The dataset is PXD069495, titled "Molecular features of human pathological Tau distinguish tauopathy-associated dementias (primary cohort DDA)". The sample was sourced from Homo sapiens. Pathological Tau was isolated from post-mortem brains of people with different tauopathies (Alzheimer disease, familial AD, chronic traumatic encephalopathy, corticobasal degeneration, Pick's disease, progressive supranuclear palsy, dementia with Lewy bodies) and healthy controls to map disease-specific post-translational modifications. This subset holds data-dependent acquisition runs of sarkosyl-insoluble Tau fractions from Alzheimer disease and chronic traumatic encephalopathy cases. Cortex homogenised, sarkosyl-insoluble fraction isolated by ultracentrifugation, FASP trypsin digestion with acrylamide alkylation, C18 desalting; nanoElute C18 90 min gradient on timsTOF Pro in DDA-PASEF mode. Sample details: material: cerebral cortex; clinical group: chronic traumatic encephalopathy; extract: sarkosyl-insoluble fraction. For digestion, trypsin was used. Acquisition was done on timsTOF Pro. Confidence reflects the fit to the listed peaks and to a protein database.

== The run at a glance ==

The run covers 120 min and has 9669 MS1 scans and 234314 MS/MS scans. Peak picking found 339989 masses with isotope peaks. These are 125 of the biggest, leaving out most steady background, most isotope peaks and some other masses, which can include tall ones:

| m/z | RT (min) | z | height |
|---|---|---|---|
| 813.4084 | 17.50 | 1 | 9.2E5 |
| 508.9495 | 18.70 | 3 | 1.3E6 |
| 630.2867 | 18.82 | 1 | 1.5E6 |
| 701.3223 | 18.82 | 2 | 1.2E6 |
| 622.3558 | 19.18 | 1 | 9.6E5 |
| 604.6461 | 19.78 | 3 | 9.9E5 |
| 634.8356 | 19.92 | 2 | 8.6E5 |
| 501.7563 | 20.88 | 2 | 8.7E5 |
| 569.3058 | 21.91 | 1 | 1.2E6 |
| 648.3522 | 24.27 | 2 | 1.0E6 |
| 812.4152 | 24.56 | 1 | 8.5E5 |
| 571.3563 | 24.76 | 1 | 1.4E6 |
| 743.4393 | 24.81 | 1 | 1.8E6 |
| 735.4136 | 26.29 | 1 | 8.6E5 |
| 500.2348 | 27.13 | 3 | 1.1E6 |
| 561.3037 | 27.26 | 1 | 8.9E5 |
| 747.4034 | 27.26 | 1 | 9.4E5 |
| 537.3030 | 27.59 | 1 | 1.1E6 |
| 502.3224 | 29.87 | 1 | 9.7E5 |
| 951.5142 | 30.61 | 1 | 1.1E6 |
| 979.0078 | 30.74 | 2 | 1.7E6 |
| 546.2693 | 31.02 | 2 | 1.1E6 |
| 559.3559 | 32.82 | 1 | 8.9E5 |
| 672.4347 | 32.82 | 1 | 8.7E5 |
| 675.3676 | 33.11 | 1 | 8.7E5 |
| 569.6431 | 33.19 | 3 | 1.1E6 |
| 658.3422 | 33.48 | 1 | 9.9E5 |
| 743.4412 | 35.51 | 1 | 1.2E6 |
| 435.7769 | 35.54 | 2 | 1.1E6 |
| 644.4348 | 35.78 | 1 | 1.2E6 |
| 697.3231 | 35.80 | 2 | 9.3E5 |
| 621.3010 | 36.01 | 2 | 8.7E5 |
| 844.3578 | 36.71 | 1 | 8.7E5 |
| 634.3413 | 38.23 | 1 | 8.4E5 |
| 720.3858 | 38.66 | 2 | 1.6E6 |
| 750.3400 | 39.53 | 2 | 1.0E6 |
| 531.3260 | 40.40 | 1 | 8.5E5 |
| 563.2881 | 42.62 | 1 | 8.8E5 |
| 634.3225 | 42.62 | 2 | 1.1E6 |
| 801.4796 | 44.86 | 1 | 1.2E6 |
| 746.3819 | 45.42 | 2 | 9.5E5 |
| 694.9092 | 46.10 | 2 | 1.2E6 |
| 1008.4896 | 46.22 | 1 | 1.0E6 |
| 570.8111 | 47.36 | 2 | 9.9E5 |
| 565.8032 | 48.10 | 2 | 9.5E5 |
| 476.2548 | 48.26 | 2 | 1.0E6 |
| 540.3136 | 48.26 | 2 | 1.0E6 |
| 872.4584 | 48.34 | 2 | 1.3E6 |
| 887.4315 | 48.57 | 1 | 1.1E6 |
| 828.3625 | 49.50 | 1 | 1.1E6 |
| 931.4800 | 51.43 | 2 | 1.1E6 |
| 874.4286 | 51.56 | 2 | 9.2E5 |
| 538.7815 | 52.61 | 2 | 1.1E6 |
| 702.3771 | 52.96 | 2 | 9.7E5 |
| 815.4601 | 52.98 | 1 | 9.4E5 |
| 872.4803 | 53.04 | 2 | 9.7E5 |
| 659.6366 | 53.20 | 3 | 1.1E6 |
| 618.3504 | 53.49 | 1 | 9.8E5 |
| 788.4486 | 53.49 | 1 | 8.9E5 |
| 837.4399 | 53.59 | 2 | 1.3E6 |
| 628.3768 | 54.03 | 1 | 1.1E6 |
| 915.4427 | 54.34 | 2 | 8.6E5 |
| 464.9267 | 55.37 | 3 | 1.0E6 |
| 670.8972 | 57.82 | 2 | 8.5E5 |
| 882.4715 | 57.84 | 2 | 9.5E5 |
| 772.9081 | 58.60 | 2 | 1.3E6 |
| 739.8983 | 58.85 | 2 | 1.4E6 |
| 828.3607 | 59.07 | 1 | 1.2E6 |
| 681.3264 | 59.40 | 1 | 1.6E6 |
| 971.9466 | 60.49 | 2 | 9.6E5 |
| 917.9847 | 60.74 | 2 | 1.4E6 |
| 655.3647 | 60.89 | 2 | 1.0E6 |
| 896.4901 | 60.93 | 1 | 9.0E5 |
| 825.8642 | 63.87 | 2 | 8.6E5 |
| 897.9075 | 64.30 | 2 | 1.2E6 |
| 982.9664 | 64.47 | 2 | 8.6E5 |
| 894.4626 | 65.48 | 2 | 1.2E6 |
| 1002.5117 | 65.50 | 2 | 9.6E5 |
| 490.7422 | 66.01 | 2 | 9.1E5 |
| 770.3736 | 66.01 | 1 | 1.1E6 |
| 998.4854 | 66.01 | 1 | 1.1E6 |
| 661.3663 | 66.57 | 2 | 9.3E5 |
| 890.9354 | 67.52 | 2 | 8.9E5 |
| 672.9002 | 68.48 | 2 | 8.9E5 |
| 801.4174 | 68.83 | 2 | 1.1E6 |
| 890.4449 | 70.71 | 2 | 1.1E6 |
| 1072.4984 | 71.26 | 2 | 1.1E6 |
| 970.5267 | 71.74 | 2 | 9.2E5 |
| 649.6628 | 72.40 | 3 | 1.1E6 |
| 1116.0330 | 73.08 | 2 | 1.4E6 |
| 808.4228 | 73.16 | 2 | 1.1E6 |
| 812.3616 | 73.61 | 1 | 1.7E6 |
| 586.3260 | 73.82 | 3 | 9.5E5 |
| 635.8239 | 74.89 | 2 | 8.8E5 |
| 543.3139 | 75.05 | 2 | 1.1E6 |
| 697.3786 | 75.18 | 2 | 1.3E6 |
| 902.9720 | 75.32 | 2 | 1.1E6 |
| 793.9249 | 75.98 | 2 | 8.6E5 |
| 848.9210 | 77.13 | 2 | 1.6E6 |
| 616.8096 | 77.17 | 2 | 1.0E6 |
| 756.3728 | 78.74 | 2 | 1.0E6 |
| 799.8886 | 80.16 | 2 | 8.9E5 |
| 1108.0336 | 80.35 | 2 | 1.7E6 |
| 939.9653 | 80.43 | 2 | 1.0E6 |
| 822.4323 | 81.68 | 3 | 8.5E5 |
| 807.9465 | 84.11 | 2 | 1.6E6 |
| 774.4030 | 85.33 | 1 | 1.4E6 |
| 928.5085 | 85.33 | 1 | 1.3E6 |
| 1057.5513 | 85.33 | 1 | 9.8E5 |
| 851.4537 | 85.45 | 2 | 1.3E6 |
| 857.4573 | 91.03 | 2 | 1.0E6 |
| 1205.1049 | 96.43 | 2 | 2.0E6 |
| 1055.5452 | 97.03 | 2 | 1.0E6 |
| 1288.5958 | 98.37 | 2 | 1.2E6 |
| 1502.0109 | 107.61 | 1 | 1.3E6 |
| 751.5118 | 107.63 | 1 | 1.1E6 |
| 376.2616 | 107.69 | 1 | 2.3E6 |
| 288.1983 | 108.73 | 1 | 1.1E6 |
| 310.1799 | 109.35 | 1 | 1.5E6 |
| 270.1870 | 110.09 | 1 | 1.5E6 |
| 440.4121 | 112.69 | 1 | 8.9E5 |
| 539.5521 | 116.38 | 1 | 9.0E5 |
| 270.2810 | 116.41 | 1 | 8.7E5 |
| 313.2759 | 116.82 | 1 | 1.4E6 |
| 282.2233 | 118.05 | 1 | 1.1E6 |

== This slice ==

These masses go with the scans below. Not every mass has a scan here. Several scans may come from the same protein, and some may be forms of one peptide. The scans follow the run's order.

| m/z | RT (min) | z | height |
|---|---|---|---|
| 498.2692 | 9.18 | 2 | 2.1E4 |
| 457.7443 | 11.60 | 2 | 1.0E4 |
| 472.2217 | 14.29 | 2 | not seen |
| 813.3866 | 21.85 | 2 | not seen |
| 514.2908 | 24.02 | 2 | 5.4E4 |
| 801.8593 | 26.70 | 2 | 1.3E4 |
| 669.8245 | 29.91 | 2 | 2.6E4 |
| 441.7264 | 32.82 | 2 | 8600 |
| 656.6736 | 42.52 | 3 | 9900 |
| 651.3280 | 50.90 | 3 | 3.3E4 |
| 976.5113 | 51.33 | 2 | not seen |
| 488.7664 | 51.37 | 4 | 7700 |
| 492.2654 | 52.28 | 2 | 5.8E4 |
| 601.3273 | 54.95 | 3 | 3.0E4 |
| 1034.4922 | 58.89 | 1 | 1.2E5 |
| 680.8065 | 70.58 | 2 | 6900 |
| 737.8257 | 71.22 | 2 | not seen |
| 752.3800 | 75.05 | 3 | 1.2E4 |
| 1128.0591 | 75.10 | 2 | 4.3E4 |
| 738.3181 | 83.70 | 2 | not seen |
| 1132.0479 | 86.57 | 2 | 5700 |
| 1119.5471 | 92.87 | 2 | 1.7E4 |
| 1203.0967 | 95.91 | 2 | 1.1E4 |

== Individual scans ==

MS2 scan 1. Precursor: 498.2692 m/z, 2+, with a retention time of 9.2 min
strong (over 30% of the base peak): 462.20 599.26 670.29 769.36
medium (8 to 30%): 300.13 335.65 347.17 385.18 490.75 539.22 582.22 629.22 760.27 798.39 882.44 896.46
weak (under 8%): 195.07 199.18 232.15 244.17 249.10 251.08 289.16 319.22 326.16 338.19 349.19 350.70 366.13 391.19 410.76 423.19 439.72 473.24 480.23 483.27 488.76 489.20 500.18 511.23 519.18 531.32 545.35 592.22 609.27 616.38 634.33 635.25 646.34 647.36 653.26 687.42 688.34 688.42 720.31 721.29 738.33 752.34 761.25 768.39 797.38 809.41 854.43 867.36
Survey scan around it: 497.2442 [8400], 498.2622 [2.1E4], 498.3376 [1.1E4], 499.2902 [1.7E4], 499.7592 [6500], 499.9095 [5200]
Assignments: y7 (769.36), y6 (670.29), y5 (599.26), y4 (462.20), y3 (347.17), y7++ (385.18), y5++ (300.13), y8 (882.44), y6++ (335.65), y7-NH3 (752.34), y6-NH3 (653.26), a2 (199.18)
Rank 1: LIVAHDDGR
Confidence: secure
Lower-ranked matches: none found

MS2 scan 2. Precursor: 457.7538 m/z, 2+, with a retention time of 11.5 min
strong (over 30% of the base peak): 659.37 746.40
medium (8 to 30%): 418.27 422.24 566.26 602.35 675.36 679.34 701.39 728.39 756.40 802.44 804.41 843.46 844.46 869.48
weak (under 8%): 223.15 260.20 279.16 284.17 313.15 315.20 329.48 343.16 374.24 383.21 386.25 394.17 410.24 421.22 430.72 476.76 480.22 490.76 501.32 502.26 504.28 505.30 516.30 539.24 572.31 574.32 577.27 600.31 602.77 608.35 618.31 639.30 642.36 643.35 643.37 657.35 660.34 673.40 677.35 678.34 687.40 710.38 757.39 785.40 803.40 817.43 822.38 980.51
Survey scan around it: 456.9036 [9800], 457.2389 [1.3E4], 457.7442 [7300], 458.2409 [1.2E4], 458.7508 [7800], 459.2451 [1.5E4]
Assignments: y8 (746.40), y7 (659.37), y6 (602.35), y9++ (422.24), y8-H2O (728.39), y9 (843.46), y4 (418.27), y2 (260.20), internal PSGT (343.16), b4 (313.15), y5 (505.30)
Rank 1: APSGPSGTLK
Confidence: secure
Lower-ranked matches: none found

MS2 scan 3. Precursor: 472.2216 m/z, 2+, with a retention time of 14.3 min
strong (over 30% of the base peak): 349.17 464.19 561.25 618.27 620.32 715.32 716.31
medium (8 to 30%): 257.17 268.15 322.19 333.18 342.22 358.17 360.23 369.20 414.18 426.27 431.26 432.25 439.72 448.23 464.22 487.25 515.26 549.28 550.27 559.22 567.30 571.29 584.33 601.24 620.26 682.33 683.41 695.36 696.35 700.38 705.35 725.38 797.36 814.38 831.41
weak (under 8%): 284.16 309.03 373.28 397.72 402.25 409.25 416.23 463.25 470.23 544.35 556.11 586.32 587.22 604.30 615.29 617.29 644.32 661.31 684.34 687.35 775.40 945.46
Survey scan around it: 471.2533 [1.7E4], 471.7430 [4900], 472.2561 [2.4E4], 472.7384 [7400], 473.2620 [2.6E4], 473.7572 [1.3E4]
Assignments: y6 (715.32), y5 (618.27), y2 (349.17), y4 (561.25), y3 (464.19), y6++ (358.17), y7-NH3 (797.36), y5-NH3 (601.24), y7 (814.38)
Rank 1: EVPGPDC[Propionamide]R
Confidence: secure
Lower-ranked matches: none found
Likely also present: QRPGQQVATC[Propionamide]VR, 3+, precursor 471.92. Ions: y4 (549.28), b5 (567.30), y5 (620.32), b6 (695.36)

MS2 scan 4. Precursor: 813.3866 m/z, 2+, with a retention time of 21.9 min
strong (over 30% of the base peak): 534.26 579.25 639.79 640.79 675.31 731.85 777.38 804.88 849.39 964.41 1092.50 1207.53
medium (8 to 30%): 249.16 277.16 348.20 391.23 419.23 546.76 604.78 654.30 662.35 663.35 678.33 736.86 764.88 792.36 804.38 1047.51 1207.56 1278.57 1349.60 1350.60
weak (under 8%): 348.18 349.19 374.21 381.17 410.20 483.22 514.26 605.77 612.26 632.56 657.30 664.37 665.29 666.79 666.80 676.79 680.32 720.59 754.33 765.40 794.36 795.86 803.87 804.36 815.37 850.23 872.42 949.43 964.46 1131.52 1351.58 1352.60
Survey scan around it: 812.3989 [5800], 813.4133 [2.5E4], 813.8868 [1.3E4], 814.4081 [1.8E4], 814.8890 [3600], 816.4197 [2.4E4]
Assignments: y12++ (675.31), y8 (964.41), y7 (849.39), b7 (777.38), y9 (1092.50), y4 (579.25), p-NH3++ (804.88), b5 (534.26), y13++ (731.85), y10 (1207.53), y11++ (639.79), y6 (792.36), y12 isotope (1350.60), b3 (348.20), b10 (1047.51), y11 (1278.57), b4 (419.23), y5 (678.33), a2 (249.16), y9++ (546.76), y12 (1349.60), b6 (662.35), p-H2O++ (804.38), a4 (391.23), b2 (277.16), y12-NH3++ (666.79), b11-NH3 (1131.52)
Rank 1: YLAADKDGNVTC[Propionamide]ER
Confidence: secure
Lower-ranked matches: none found

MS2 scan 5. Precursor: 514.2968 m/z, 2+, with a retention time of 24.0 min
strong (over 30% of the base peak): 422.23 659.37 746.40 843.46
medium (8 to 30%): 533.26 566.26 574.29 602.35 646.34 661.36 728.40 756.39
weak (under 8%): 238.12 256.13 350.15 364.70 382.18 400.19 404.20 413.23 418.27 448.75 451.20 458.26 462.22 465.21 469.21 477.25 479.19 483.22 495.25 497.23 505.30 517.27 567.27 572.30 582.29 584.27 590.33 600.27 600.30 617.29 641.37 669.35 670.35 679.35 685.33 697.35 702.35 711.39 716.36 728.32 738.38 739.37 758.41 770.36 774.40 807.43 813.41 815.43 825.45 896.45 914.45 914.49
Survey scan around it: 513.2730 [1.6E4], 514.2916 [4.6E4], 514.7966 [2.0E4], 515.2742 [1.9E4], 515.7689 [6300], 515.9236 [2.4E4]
Against scan 2, this peptide measures about 113.09 Da heavier. Recurring here: scan 2's y4, y5, y6, y7, y8, y9 and y9++.
Assignments: y8 (746.40), y9++ (422.23), y9 (843.46), y7 (659.37), y6 (602.35), y8-H2O (728.40), y4 (418.27), y7-H2O (641.37), y9-H2O++ (413.23), y9-H2O (825.45), y5 (505.30), y10 (914.49), internal PSGPSG (483.22), y10-H2O++ (448.75), y8-H2O++ (364.70), internal APS (256.13)
Rank 1: LAPSGPSGTLK
Confidence: secure
Lower-ranked matches: none found

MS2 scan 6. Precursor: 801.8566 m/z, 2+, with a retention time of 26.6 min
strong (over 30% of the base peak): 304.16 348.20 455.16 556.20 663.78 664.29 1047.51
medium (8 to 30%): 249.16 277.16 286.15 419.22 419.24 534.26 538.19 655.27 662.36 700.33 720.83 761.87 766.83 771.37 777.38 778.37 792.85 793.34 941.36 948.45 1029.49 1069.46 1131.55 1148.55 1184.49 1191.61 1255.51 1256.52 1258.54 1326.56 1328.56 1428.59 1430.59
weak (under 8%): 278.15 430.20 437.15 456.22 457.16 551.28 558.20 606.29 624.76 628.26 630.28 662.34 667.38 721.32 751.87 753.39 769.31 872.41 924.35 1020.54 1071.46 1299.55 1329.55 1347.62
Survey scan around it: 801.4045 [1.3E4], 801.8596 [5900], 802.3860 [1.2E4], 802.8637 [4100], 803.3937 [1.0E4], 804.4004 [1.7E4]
Compared with scan 4, the neutral mass is about 23.06 Da lighter. Shared peaks include that scan's b2, b3, b5, b6, b7 and b10. Shifted by that mass: that scan's y4 to 556.20, y5 to 655.27, y6 to 769.31, y8 to 941.36, y9 to 1069.46.
Assignments: y4 (556.20), y3 (455.16), y2 (304.16), y12++ isotope (664.29), y12++ (663.78), b10 (1047.51), b3 (348.20), y12 (1326.56), b11 (1148.55), a2 (249.16), y5 (655.27), b7 (777.38), b5 (534.26), y11 isotope (1256.52), b2 (277.16), y9 (1069.46), b9 (948.45), y11 (1255.51), p-NH3++ (793.34), y8 (941.36), y10 (1184.49), b6 (662.36), y4-H2O (538.19), y2-H2O (286.15), b10-H2O (1029.49), b13 (1428.59), p-H2O++ (792.85), b11-NH3 (1131.55), y11++ (628.26), y3-H2O (437.15), b12 (1299.55), y6 (769.31), y8-NH3 (924.35)
Rank 1: YLAADKDGNVTC[Trioxidation]ER
Confidence: probable
Lower-ranked matches: none found

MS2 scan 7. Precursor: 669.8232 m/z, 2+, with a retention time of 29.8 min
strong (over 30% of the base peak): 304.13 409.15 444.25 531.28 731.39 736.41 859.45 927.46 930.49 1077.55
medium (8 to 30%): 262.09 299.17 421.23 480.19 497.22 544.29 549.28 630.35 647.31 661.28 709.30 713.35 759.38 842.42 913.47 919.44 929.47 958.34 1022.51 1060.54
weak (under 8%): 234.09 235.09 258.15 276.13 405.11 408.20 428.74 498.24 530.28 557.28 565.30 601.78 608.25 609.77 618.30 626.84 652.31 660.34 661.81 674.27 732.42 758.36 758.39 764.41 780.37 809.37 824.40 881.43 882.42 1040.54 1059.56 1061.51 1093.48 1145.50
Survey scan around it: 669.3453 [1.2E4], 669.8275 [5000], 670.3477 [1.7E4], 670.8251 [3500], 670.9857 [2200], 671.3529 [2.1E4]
Assignments: y7 (731.39), y9 (930.49), y4 (444.25), y8 (859.45), y5 (531.28), y10 (1077.55), b3 (409.15), y6 (630.35), b4 (480.19), b2 (262.09), y8-NH3 (842.42), b6 (709.30), y10-NH3 (1060.54), y9-NH3 (913.47), y8-H2O++ (421.23), y2-H2O (258.15), b5 (608.25), a2 (234.09), y10-H2O++ (530.28), y10-H2O (1059.56)
Rank 1: SC[Propionamide]FAQTVSPAEK
Confidence: secure
Lower-ranked matches: none found

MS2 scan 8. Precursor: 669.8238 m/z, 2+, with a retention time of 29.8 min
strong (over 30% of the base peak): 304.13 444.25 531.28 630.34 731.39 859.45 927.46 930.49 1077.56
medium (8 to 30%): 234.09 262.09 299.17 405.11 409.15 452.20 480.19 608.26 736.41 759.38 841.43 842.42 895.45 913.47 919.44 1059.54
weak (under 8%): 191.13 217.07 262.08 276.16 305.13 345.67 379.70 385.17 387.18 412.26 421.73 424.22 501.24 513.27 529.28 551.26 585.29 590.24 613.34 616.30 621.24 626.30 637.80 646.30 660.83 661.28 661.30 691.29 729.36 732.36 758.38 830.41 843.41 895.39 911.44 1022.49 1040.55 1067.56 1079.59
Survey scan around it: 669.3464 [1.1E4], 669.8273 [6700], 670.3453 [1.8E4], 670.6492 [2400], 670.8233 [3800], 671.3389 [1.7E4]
Same precursor as scan 7 and at about the same time. The peaks in common include scan 7's b5, y4, y5, y6, y7, y8, y9 and y10.
Assignments: y9 (930.49), y7 (731.39), y5 (531.28), y8 (859.45), y4 (444.25), y10 (1077.56), y6 (630.34), y8-NH3 (842.42), b3 (409.15), b2 (262.09), b4 (480.19), b5 (608.26), y8-H2O (841.43), y9-NH3 (913.47), a2 (234.09), a4 (452.20), y10-H2O (1059.54), y2 (276.16), y5-H2O (513.27), b5-H2O (590.24), p-NH3++ (661.30), b6-H2O (691.29), internal SPAE (385.17), y11++ (626.30), b8 (895.39)
Rank 1: SC[Propionamide]FAQTVSPAEK
Confidence: secure
Lower-ranked matches: none found

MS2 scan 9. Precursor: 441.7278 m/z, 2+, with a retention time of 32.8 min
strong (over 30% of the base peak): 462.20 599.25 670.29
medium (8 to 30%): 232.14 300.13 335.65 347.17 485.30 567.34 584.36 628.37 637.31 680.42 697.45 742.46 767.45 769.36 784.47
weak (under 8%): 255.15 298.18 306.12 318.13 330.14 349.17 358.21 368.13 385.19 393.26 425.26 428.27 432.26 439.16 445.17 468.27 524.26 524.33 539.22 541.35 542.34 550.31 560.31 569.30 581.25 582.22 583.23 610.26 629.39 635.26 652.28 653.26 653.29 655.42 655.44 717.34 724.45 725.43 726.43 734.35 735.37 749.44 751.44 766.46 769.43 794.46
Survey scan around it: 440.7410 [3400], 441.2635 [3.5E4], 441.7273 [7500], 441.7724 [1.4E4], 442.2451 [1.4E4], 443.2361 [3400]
Against scan 1, this peptide measures about 113.08 Da lighter. The peaks in common include that scan's y3, y4, y5, y5++, y6, y6++, y7 and y7++.
Assignments: y6 (670.29), y5 (599.25), y4 (462.20), y7 (769.36), y3 (347.17), y5++ (300.13), y6++ (335.65), y2 (232.14), y6-NH3 (653.26), y7++ (385.19), y5-NH3 (582.22), y3-NH3 (330.14), internal AHDD (439.16), y4-NH3 (445.17), y6-H2O (652.28), y5-H2O (581.25)
Rank 1: IVAHDDGR
Confidence: secure
Lower-ranked matches: none found

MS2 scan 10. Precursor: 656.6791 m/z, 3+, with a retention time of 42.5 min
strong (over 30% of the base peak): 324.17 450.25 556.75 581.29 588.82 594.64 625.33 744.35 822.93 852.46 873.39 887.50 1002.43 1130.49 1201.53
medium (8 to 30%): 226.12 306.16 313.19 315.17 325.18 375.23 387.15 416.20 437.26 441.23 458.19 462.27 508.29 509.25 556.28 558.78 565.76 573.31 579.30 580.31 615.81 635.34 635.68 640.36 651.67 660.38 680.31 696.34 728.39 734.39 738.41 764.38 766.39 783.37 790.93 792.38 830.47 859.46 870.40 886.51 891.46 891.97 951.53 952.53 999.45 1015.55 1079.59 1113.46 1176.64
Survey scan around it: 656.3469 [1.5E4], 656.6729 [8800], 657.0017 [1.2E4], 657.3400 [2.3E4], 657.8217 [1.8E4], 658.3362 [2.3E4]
Assignments: y15+++ (594.64), y10++ (588.82), b3 (324.17), y5 (625.33), y7 (852.46), y14++ (822.93), p-CH4SO+++ isotope (635.68), y10 (1176.64), y13++ (766.39), y10-NH3++ (580.31), y13-CH4SO++ (734.39), y8 (951.53), b5 (508.29), p-CH4SO+++ (635.34), b7 (792.38), y15++ isotope (891.97), b11++ (615.81), y9 (1079.59), y14-CH4SO++ (790.93), b9++ (509.25), y6 (738.41), y4 (462.27), y15++ (891.46), b4 (437.26), y15-CH4SO++ (859.46), b7-CH4SO (728.39), b10++ (558.78), b3-H2O (306.16), y3 (375.23)
Rank 1: SVHIAM[Oxidation]HPQVNIYSVTR
Confidence: probable
Lower-ranked matches: none found

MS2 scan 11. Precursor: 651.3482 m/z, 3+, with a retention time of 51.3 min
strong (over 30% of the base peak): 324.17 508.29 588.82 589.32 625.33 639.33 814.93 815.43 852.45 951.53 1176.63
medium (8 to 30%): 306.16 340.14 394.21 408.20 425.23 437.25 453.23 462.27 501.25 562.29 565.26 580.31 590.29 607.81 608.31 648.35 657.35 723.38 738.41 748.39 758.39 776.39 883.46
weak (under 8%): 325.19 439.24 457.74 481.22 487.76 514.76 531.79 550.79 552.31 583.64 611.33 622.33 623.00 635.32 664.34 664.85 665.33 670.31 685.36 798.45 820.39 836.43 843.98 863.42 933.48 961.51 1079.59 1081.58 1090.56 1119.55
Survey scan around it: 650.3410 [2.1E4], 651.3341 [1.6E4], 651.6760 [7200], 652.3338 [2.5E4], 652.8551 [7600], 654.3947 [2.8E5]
Compared with scan 10, the neutral mass is about 15.99 Da lighter. The peaks in common include that scan's y4, y5, y6, y7, y8, y9, y10 and y10++. Moved by the same mass, divided by the ion's charge: that scan's b7 to 776.39, b9++ to 501.25, b10++ to 550.79, b11++ to 607.81, y13++ to 758.39.
Assignments: y5 (625.33), y7 (852.45), y10++ (588.82), y8 (951.53), y10 (1176.63), b6 (639.33), y14++ isotope (815.43), b5 (508.29), b3 (324.17), y14++ (814.93), y13++ (758.39), b7 (776.39), y6 (738.41), b4 (437.25), y10-NH3++ (580.31), y15++ (883.46), y4 (462.27), a7 (748.39), y11++ (657.35), internal HIAM (453.23), b9++ (501.25), y5-NH3 (608.31), y11-H2O++ (648.35), b11++ (607.81), internal AMH (340.14), b3-H2O (306.16), y9 (1079.59), b10++ (550.79), a6 (611.33), b12++ isotope (664.85), b12++ (664.34), y16+++ (622.33), internal PQV (325.19)
Rank 1: SVHIAMHPQVNIYSVTR
Confidence: secure
Lower-ranked matches: none found

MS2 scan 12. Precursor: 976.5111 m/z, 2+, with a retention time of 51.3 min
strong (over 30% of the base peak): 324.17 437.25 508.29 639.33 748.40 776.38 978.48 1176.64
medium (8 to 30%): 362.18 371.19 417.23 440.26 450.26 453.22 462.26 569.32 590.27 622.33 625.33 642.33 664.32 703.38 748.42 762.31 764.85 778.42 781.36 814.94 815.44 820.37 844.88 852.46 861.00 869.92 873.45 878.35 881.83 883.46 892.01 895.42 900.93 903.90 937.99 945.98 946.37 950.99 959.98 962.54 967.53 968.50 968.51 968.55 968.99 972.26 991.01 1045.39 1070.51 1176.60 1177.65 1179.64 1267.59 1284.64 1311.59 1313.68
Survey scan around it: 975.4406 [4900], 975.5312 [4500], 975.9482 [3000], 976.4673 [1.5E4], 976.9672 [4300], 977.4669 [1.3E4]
Same neutral mass as scan 11, at another charge and at about the same time. Shared peaks include scan 11's b6, b7, y4, y5, y7, y10, y14++ and y15++.
Assignments: b6 (639.33), b7 (776.38), y10 (1176.64), b5 (508.29), a7 (748.40), b4 (437.25), b3 (324.17), y14++ isotope (815.44), y5 (625.33), y11 (1313.68), y15++ (883.46), y7 (852.46), internal HIAM (453.22), y14++ (814.94), y4 (462.26), b8 (873.45)
Rank 1: SVHIAMHPQVNIYSVTR
Confidence: secure
Lower-ranked matches: none found

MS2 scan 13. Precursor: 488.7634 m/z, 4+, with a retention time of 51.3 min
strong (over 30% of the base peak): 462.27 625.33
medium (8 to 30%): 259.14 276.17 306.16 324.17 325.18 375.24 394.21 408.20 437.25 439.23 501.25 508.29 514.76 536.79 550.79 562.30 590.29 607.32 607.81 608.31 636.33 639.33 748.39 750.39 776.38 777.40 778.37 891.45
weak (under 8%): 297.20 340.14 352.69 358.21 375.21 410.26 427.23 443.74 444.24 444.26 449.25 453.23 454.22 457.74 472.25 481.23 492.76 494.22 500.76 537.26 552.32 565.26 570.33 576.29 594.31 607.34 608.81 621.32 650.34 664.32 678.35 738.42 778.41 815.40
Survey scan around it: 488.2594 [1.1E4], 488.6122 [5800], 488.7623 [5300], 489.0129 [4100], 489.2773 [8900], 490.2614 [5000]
The same neutral mass as scan 11, in a different charge state and at about the same time. The peaks in common include scan 11's b6, b7, b9++, b10++, b11++, y4, y5 and y6.
Assignments: y4 (462.27), y5 (625.33), b3 (324.17), b9++ (501.25), internal PQVN (439.23), b5 (508.29), b7 (776.38), b6 (639.33), b10++ (550.79), y5-NH3 (608.31), b4 (437.25), y3 (375.24), a7 (748.39), b11++ (607.81), y5-H2O (607.32), b3-H2O (306.16), y2 (276.17), y2-NH3 (259.14), internal AMH (340.14), internal HIAM (453.23), y4-H2O (444.26), y3-NH3 (358.21), internal PQVNI (552.32), y6 (738.42), internal MHPQ (494.22), b6-H2O (621.32)
Rank 1: SVHIAMHPQVNIYSVTR
Confidence: secure
Lower-ranked matches: none found

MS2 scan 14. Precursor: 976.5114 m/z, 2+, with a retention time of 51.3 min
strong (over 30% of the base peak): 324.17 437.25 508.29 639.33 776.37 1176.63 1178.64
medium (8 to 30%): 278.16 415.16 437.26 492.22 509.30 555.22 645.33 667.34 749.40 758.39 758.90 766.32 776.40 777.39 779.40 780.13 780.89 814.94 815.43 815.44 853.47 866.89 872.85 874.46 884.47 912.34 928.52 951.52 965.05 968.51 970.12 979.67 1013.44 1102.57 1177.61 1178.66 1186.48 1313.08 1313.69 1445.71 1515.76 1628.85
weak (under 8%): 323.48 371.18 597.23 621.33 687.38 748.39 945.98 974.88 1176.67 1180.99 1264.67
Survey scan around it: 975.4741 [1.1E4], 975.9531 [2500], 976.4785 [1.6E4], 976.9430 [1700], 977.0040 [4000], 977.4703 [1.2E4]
Same precursor as scan 12 and at about the same time. The peaks in common include that scan's b3, b4, b5, b6, y10, y11 and y14++.
Assignments: y10 (1176.63), b4 (437.25), b3 (324.17), b6 (639.33), b5 (508.29), b14-NH3++ (780.89), y13 (1515.76), y13++ isotope (758.90), y14++ isotope (815.44), y13++ (758.39), y15-H2O++ (874.46), y11 (1313.69), y8 (951.52), y14++ (814.94), y14 (1628.85), y13-H2O++ (749.40), b6-H2O (621.33)
Rank 1: SVHIAMHPQVNIYSVTR
Confidence: favoured
Lower-ranked matches: none found

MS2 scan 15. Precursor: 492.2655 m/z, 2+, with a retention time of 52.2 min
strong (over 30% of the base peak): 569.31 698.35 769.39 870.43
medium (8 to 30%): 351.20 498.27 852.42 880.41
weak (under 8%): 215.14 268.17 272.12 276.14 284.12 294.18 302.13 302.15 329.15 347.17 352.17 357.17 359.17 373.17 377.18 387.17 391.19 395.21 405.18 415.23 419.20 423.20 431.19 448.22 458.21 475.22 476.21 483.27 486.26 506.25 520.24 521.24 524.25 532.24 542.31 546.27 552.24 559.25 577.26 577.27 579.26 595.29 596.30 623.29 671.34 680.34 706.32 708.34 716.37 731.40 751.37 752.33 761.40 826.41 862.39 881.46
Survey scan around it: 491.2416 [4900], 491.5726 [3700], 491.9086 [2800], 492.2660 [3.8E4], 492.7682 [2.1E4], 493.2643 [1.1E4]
Assignments: y7 (769.39), y8 (870.43), y5 (569.31), y6 (698.35), y4 (498.27), y3 (351.20), y8-H2O (852.42), y2 (294.18), y6-H2O (680.34), y7-H2O (751.37), internal AEA (272.12), internal TAE (302.13), internal TAEA (373.17), b2 (215.14), internal AFGF (423.20), b3-H2O (268.17), internal AFG (276.14), internal TAE-H2O (284.12), b5 (486.26), b4 (415.23)
Rank 1: LTAEAFGFK
Confidence: secure
Lower-ranked matches: none found

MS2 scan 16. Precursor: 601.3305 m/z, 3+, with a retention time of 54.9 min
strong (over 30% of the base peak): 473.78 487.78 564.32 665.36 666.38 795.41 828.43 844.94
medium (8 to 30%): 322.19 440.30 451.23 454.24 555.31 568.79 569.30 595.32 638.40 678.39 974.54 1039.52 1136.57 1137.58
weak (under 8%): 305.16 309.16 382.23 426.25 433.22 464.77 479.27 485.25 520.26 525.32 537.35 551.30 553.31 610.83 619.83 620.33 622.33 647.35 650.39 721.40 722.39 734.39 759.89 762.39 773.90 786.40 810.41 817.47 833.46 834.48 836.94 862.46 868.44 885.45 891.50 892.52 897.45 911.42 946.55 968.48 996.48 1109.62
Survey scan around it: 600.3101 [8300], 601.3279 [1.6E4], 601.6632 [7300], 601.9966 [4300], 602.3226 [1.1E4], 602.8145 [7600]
Assignments: b6 (666.38), y5 (665.36), y14++ (795.41), y4 (564.32), y6 (828.43), y15++ (844.94), b10++ (487.78), y3 (451.23), y10++ (568.79), y2 (322.19), a6 (638.40), b11++ (569.30), b10 (974.54), y9 (1039.52), internal ARPE (454.24), b4 (440.30), p-H2O+++ (595.32), y10 (1136.57), b8 (834.48), b12++ isotope (620.33), y7 (885.45), b12-H2O++ (610.83), y8 (968.48), y14-H2O++ (786.40), b12++ (619.83), b7++ (382.23), internal PAT[Dehydrated]G (309.16), y5-H2O (647.35), y3-H2O (433.22), b8-NH3 (817.47), y2-NH3 (305.16), b5 (537.35), y13++ (759.89), y6-H2O (810.41), a10 (946.55), y9++ (520.26)
Rank 1: LVARPEPAT[Dehydrated]GYTLEFR
Confidence: probable
Lower-ranked matches: none found

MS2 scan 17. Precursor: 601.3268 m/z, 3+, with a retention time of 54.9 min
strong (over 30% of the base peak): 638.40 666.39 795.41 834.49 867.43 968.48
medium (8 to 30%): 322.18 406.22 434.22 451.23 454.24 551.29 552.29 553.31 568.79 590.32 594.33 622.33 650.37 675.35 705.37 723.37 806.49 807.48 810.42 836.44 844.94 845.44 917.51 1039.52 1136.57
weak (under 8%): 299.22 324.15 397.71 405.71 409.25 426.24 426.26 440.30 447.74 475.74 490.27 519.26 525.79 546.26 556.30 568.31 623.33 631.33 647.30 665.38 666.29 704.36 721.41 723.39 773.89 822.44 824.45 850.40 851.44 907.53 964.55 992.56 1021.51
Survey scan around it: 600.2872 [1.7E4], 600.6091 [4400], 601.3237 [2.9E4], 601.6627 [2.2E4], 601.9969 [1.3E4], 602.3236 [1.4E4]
The same precursor as scan 16 and at about the same time. A modification may sit on another residue here, which would move the fragments between the two sites. Recurring here: that scan's y2, y3, y8, y9, y10, y10++, y14++ and y15++.
Assignments: b6 (666.39), y7 (867.43), y8 (968.48), a6 (638.40), y14++ (795.41), b8 (834.49), a8 (806.49), y6 (810.42), y3 (451.23), internal ARPE (454.24), y15++ isotope (845.44), y9 (1039.52), y15++ (844.94), y7++ (434.22), y2 (322.18), b9-H2O (917.51), y10 (1136.57), y10++ (568.79), y15-NH3++ (836.44), y6++ (405.71), a10 (964.55), b4 (440.30), b10 (992.56), y8-H2O++ (475.74), y9-H2O (1021.51), internal PEP (324.15), y7-NH3 (850.40)
Rank 1: LVARPEPATGYT[Dehydrated]LEFR
Confidence: probable
Lower-ranked matches: none found

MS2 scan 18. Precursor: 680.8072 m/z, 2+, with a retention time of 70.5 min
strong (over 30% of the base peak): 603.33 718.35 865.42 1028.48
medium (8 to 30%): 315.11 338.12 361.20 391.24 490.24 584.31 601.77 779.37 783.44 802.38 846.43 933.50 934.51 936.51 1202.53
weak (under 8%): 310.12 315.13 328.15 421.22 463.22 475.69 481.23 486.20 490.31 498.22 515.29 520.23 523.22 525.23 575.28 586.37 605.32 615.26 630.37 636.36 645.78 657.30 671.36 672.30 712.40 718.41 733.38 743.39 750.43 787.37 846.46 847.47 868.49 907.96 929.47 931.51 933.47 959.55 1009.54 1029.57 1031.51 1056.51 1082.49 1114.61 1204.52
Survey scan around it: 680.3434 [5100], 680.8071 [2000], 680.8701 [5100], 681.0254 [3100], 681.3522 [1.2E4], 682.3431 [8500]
Assignments: y6 (865.42), y7 (1028.48), y5 (718.35), y4 (603.33), y8 (1202.53), y3 (490.24), b3-H2O (315.11), y8++ (601.77), y2 (361.20), internal C[Propionamide]Y (338.12), p-NH3++ (672.30), internal C[Propionamide]Y-CO (310.12)
Rank 1: ASC[Propionamide]YFDIEWR
Confidence: secure
Lower-ranked matches: none found

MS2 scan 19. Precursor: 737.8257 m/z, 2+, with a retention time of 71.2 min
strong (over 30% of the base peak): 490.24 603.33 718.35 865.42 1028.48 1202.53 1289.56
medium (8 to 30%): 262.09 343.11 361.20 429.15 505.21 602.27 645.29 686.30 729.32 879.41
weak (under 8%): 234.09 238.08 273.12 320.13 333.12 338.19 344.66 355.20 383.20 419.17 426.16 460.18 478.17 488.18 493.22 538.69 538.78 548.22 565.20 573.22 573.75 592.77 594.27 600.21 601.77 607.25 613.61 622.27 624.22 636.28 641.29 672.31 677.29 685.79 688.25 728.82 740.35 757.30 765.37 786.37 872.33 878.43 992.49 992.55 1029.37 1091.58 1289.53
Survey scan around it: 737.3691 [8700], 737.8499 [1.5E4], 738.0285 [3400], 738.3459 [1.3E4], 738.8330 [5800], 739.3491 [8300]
Against scan 18, this peptide measures about 114.04 Da heavier. Recurring here: scan 18's y2, y3, y4, y5, y6, y7, y8 and y8++.
Assignments: y7 (1028.48), y6 (865.42), y5 (718.35), y9 (1289.56), y3 (490.24), y4 (603.33), y8 (1202.53), y2 (361.20), b4-H2O (429.15), y9++ (645.29), p-NH3++ (729.32), internal SC[Propionamide] (262.09), y9-H2O++ (636.28), b6 (757.30), b3 (273.12), y8-H2O++ (592.77), y8++ (601.77), p-H2O++ (728.82), internal C[Propionamide]YFD (600.21), b7 (872.33), internal ASC[Propionamide] (333.12), internal SC[Propionamide]-CO (234.09)
Rank 1: NASC[Propionamide]YFDIEWR
Confidence: secure
Lower-ranked matches: none found

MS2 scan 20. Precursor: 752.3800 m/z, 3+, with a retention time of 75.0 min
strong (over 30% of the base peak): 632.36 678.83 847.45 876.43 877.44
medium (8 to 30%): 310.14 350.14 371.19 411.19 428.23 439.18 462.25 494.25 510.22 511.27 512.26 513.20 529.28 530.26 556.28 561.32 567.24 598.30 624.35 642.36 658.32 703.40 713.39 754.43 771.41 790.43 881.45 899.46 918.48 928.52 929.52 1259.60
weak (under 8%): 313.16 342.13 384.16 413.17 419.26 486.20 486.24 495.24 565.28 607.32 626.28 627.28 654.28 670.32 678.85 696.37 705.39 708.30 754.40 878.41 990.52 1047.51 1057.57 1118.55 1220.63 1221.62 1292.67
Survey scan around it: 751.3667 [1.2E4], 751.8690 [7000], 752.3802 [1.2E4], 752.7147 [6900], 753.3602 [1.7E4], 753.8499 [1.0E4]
Assignments: y13++ (678.83), y8 (847.45), y5 (632.36), internal PPDE (439.18), b7 (899.46), y6 (703.40), b6 (771.41), y4 (561.32), y7 (790.43), y9 (918.48), b7-H2O (881.45), internal PPD (310.14), b5-H2O (624.35), b3 (428.23), b5 (642.36), y12 (1259.60), b4-H2O (511.27), internal PPDEAG (567.24), internal PPDEA (510.22), b4 (529.28), y3 (462.25), internal LEQ (371.19), internal WTLE (530.26), y10 (1047.51), internal PDEA (413.17), y13-NH3++ (670.32)
Rank 1: QIWTLEQPPDEAGSAAVC[Propionamide]LR
Confidence: secure
Lower-ranked matches: none found
Likely also present: YGYEIPVDMLC[Propionamide]K, 2+, precursor 751.36. Ions: b3 (384.16), b4 (513.20), y4 (565.28), b5 (626.28), y7 (876.43)

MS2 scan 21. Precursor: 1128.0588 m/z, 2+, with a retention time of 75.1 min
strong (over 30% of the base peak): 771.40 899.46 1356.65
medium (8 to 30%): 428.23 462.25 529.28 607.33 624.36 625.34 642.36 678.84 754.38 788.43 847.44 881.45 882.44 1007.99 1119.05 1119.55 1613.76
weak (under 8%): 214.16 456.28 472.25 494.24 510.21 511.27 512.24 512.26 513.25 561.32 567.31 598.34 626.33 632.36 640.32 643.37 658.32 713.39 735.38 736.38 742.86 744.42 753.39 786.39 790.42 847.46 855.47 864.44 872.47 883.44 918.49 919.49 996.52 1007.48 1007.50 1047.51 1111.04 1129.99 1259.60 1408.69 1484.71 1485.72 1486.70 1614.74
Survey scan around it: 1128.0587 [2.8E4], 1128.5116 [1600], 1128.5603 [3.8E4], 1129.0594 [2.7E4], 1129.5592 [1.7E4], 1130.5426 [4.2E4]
Same neutral mass as scan 20, in a different charge state and at about the same time. Shared peaks include scan 20's y4, y5, y7, y8, y9, y10, y12 and y13++.
Assignments: b7 (899.46), y13 (1356.65), b6 (771.40), p-NH3++ (1119.55), y3 (462.25), b5-NH3 (625.34), b7-NH3 (882.44), b5 (642.36), b5-H2O (624.36), b6-NH3 (754.38), p-H2O++ (1119.05), b3 (428.23), b7-H2O (881.45), b4 (529.28), y18++ isotope (1007.99), y13++ (678.84), y15 (1613.76), y8 (847.44), y14 (1484.71), y12 (1259.60), b6-H2O (753.39), y5 (632.36), b4-NH3 (512.26), b4-H2O (511.27), b8 (996.52), y4 (561.32), y18++ (1007.50), y10 (1047.51), y7 (790.42), b12 (1408.69), y14++ (742.86), y9 (918.49)
Rank 1: QIWTLEQPPDEAGSAAVC[Propionamide]LR
Confidence: secure
Lower-ranked matches: none found

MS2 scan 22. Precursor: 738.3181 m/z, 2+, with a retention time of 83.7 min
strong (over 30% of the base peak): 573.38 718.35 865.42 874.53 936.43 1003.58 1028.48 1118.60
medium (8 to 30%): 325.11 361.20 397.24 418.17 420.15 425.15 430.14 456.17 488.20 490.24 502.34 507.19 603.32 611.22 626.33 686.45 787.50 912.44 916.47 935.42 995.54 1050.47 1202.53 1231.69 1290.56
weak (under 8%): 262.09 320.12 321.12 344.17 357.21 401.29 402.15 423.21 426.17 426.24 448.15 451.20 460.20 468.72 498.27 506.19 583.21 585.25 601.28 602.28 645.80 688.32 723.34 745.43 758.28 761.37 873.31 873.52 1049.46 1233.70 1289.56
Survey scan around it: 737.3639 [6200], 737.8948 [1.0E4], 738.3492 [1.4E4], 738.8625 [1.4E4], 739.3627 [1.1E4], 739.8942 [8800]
Compared with scan 19, this peptide measures about 0.98 Da heavier. The peaks in common include that scan's y2, y3, y4, y5, y6, y7, y8 and y9. Shifted by that mass: scan 19's b6 to 758.28, b7 to 873.31.
Assignments: y6 (865.42), y7 (1028.48), y5 (718.35), y4 (603.32), y3 (490.24), y8 (1202.53), y2 (361.20), b4-H2O (430.14), a4 (420.15), y9 isotope (1290.56), internal SC[Propionamide]Y (425.15), b5 (611.22), b4 (448.15), internal YFD (426.17), a5 (583.21), b7 (873.31), y9 (1289.56), b6 (758.28), y2-NH3 (344.17)
Rank 1: N[Deamidated]ASC[Propionamide]YFDIEWR
Confidence: secure
Lower-ranked matches: none found

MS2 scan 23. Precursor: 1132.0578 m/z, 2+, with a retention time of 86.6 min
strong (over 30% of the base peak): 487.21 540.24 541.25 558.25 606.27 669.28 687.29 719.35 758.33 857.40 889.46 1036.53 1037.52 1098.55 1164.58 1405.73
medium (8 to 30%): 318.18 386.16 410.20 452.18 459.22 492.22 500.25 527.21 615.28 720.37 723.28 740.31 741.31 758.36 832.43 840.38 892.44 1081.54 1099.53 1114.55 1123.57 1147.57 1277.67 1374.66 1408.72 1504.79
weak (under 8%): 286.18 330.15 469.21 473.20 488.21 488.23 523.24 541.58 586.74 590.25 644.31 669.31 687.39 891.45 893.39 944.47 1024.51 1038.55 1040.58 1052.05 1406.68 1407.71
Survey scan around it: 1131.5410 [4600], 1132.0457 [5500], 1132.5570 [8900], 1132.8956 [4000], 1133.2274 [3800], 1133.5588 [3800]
Assignments: y5 (606.27), y8 (889.46), y12 (1405.73), y9 (1036.53), y10 (1164.58), y6 (719.35), y13 (1504.79), b11 (1099.53), b9-H2O (840.38), y11 (1277.67), b8-H2O (741.31), y3 (318.18), y4 (492.22), b11-H2O (1081.54), y7 (832.43), b13 (1374.66), y10-NH3 (1147.57), y19++ (1024.51), b5 (488.21), b3 (330.15)
Rank 1: [Carbamyl]-TANGTAEAVQIQFGLINC[Propionamide]GNK
Confidence: favoured
Lower-ranked matches: none found

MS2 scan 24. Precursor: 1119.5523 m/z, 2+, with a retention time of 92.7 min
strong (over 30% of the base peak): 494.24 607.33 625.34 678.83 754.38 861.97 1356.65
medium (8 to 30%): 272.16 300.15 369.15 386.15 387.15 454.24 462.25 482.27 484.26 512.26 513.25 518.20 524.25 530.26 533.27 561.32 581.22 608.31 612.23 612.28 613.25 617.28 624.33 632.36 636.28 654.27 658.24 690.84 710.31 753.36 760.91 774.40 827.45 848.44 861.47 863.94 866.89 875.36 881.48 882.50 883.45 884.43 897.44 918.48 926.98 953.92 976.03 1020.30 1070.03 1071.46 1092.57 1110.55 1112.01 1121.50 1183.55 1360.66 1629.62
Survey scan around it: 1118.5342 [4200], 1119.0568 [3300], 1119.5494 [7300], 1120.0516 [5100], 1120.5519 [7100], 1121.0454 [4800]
Relative to scan 21, the neutral mass is about 17.01 Da lighter. Shared peaks include scan 21's y3, y4, y5, y9, y13 and y13++. Shifted by that mass: scan 21's b4 to 512.26, b5 to 625.34, b6 to 754.38.
Assignments: b6 (754.38), b5-H2O (607.33), y13 (1356.65), b5 (625.34), b4-H2O (494.24), y13++ (678.83), a4 (484.26), y3 (462.25), b4 (512.26), p-H2O++ (1110.55), internal WTLE (530.26), y4 (561.32), y5 (632.36), b5-NH3 (608.31), y9 (918.48), y16++ (863.94)
Rank 1: [Gln->pyro-Glu]-QIWTLEQPPDEAGSAAVC[Propionamide]LR
Confidence: probable
Lower-ranked matches: none found

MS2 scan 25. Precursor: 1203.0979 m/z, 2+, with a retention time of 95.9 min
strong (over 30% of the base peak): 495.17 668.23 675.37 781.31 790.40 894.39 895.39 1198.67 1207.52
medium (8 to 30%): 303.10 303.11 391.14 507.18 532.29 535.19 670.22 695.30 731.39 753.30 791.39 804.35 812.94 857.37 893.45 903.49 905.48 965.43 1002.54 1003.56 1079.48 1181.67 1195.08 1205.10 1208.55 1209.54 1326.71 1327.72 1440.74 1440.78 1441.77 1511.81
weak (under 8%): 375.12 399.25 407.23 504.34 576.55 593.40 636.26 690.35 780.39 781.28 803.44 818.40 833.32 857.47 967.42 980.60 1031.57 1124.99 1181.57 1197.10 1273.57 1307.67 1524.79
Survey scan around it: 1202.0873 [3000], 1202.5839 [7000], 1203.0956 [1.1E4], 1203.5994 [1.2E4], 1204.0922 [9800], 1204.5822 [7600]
Assignments: no ion series assigned
Rank 1: unidentified

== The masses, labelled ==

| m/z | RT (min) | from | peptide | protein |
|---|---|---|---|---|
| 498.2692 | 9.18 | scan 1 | LIVAHDDGR | FSCN1 |
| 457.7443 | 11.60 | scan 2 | APSGPSGTLK | FSCN1 |
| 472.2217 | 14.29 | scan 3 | EVPGPDC[Propionamide]R | FSCN1 |
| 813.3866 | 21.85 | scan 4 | YLAADKDGNVTC[Propionamide]ER | FSCN1 |
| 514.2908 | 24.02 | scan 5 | LAPSGPSGTLK | FSCN1 |
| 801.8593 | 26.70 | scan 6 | YLAADKDGNVTC[Trioxidation]ER | FSCN1 |
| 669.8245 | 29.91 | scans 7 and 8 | SC[Propionamide]FAQTVSPAEK | FSCN1 |
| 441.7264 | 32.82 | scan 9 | IVAHDDGR | FSCN1 |
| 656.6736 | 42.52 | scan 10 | SVHIAM[Oxidation]HPQVNIYSVTR | FSCN1 |
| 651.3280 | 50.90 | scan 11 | SVHIAMHPQVNIYSVTR | FSCN1 |
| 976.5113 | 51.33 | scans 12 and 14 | SVHIAMHPQVNIYSVTR | FSCN1 |
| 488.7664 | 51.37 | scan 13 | SVHIAMHPQVNIYSVTR | FSCN1 |
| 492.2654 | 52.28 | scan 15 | LTAEAFGFK | FSCN1 |
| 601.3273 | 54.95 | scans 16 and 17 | LVARPEPAT[Dehydrated]GYTLEFR | FSCN1 |
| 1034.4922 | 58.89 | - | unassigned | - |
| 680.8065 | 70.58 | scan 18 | ASC[Propionamide]YFDIEWR | FSCN1 |
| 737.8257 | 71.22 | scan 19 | NASC[Propionamide]YFDIEWR | FSCN1 |
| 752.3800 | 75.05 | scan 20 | QIWTLEQPPDEAGSAAVC[Propionamide]LR | FSCN1 |
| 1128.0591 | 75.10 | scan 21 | QIWTLEQPPDEAGSAAVC[Propionamide]LR | FSCN1 |
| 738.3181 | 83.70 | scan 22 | N[Deamidated]ASC[Propionamide]YFDIEWR | FSCN1 |
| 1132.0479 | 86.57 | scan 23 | [Carbamyl]-TANGTAEAVQIQFGLINC[Propionamide]GNK (uncertain) | FSCN1, if the peptide is right |
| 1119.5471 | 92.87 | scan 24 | [Gln->pyro-Glu]-QIWTLEQPPDEAGSAAVC[Propionamide]LR | FSCN1 |
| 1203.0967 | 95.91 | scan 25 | unassigned | - |

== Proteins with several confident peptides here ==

- Scans 1, 2, 3, 4, 5, 6, 7, 8, 9, 10, 11, 12, 13, 15, 16, 17, 18, 19, 20, 21, 22 and 24: 13 peptides of Fascin (FSCN1, Q16658). These scans cover residues 24-32, 44-63, 69-90, 92-100, 120-131, 133-149, 202-217, 231-241 and 331-341 of its 493 residues. Scans 14 and 23 may belong here too.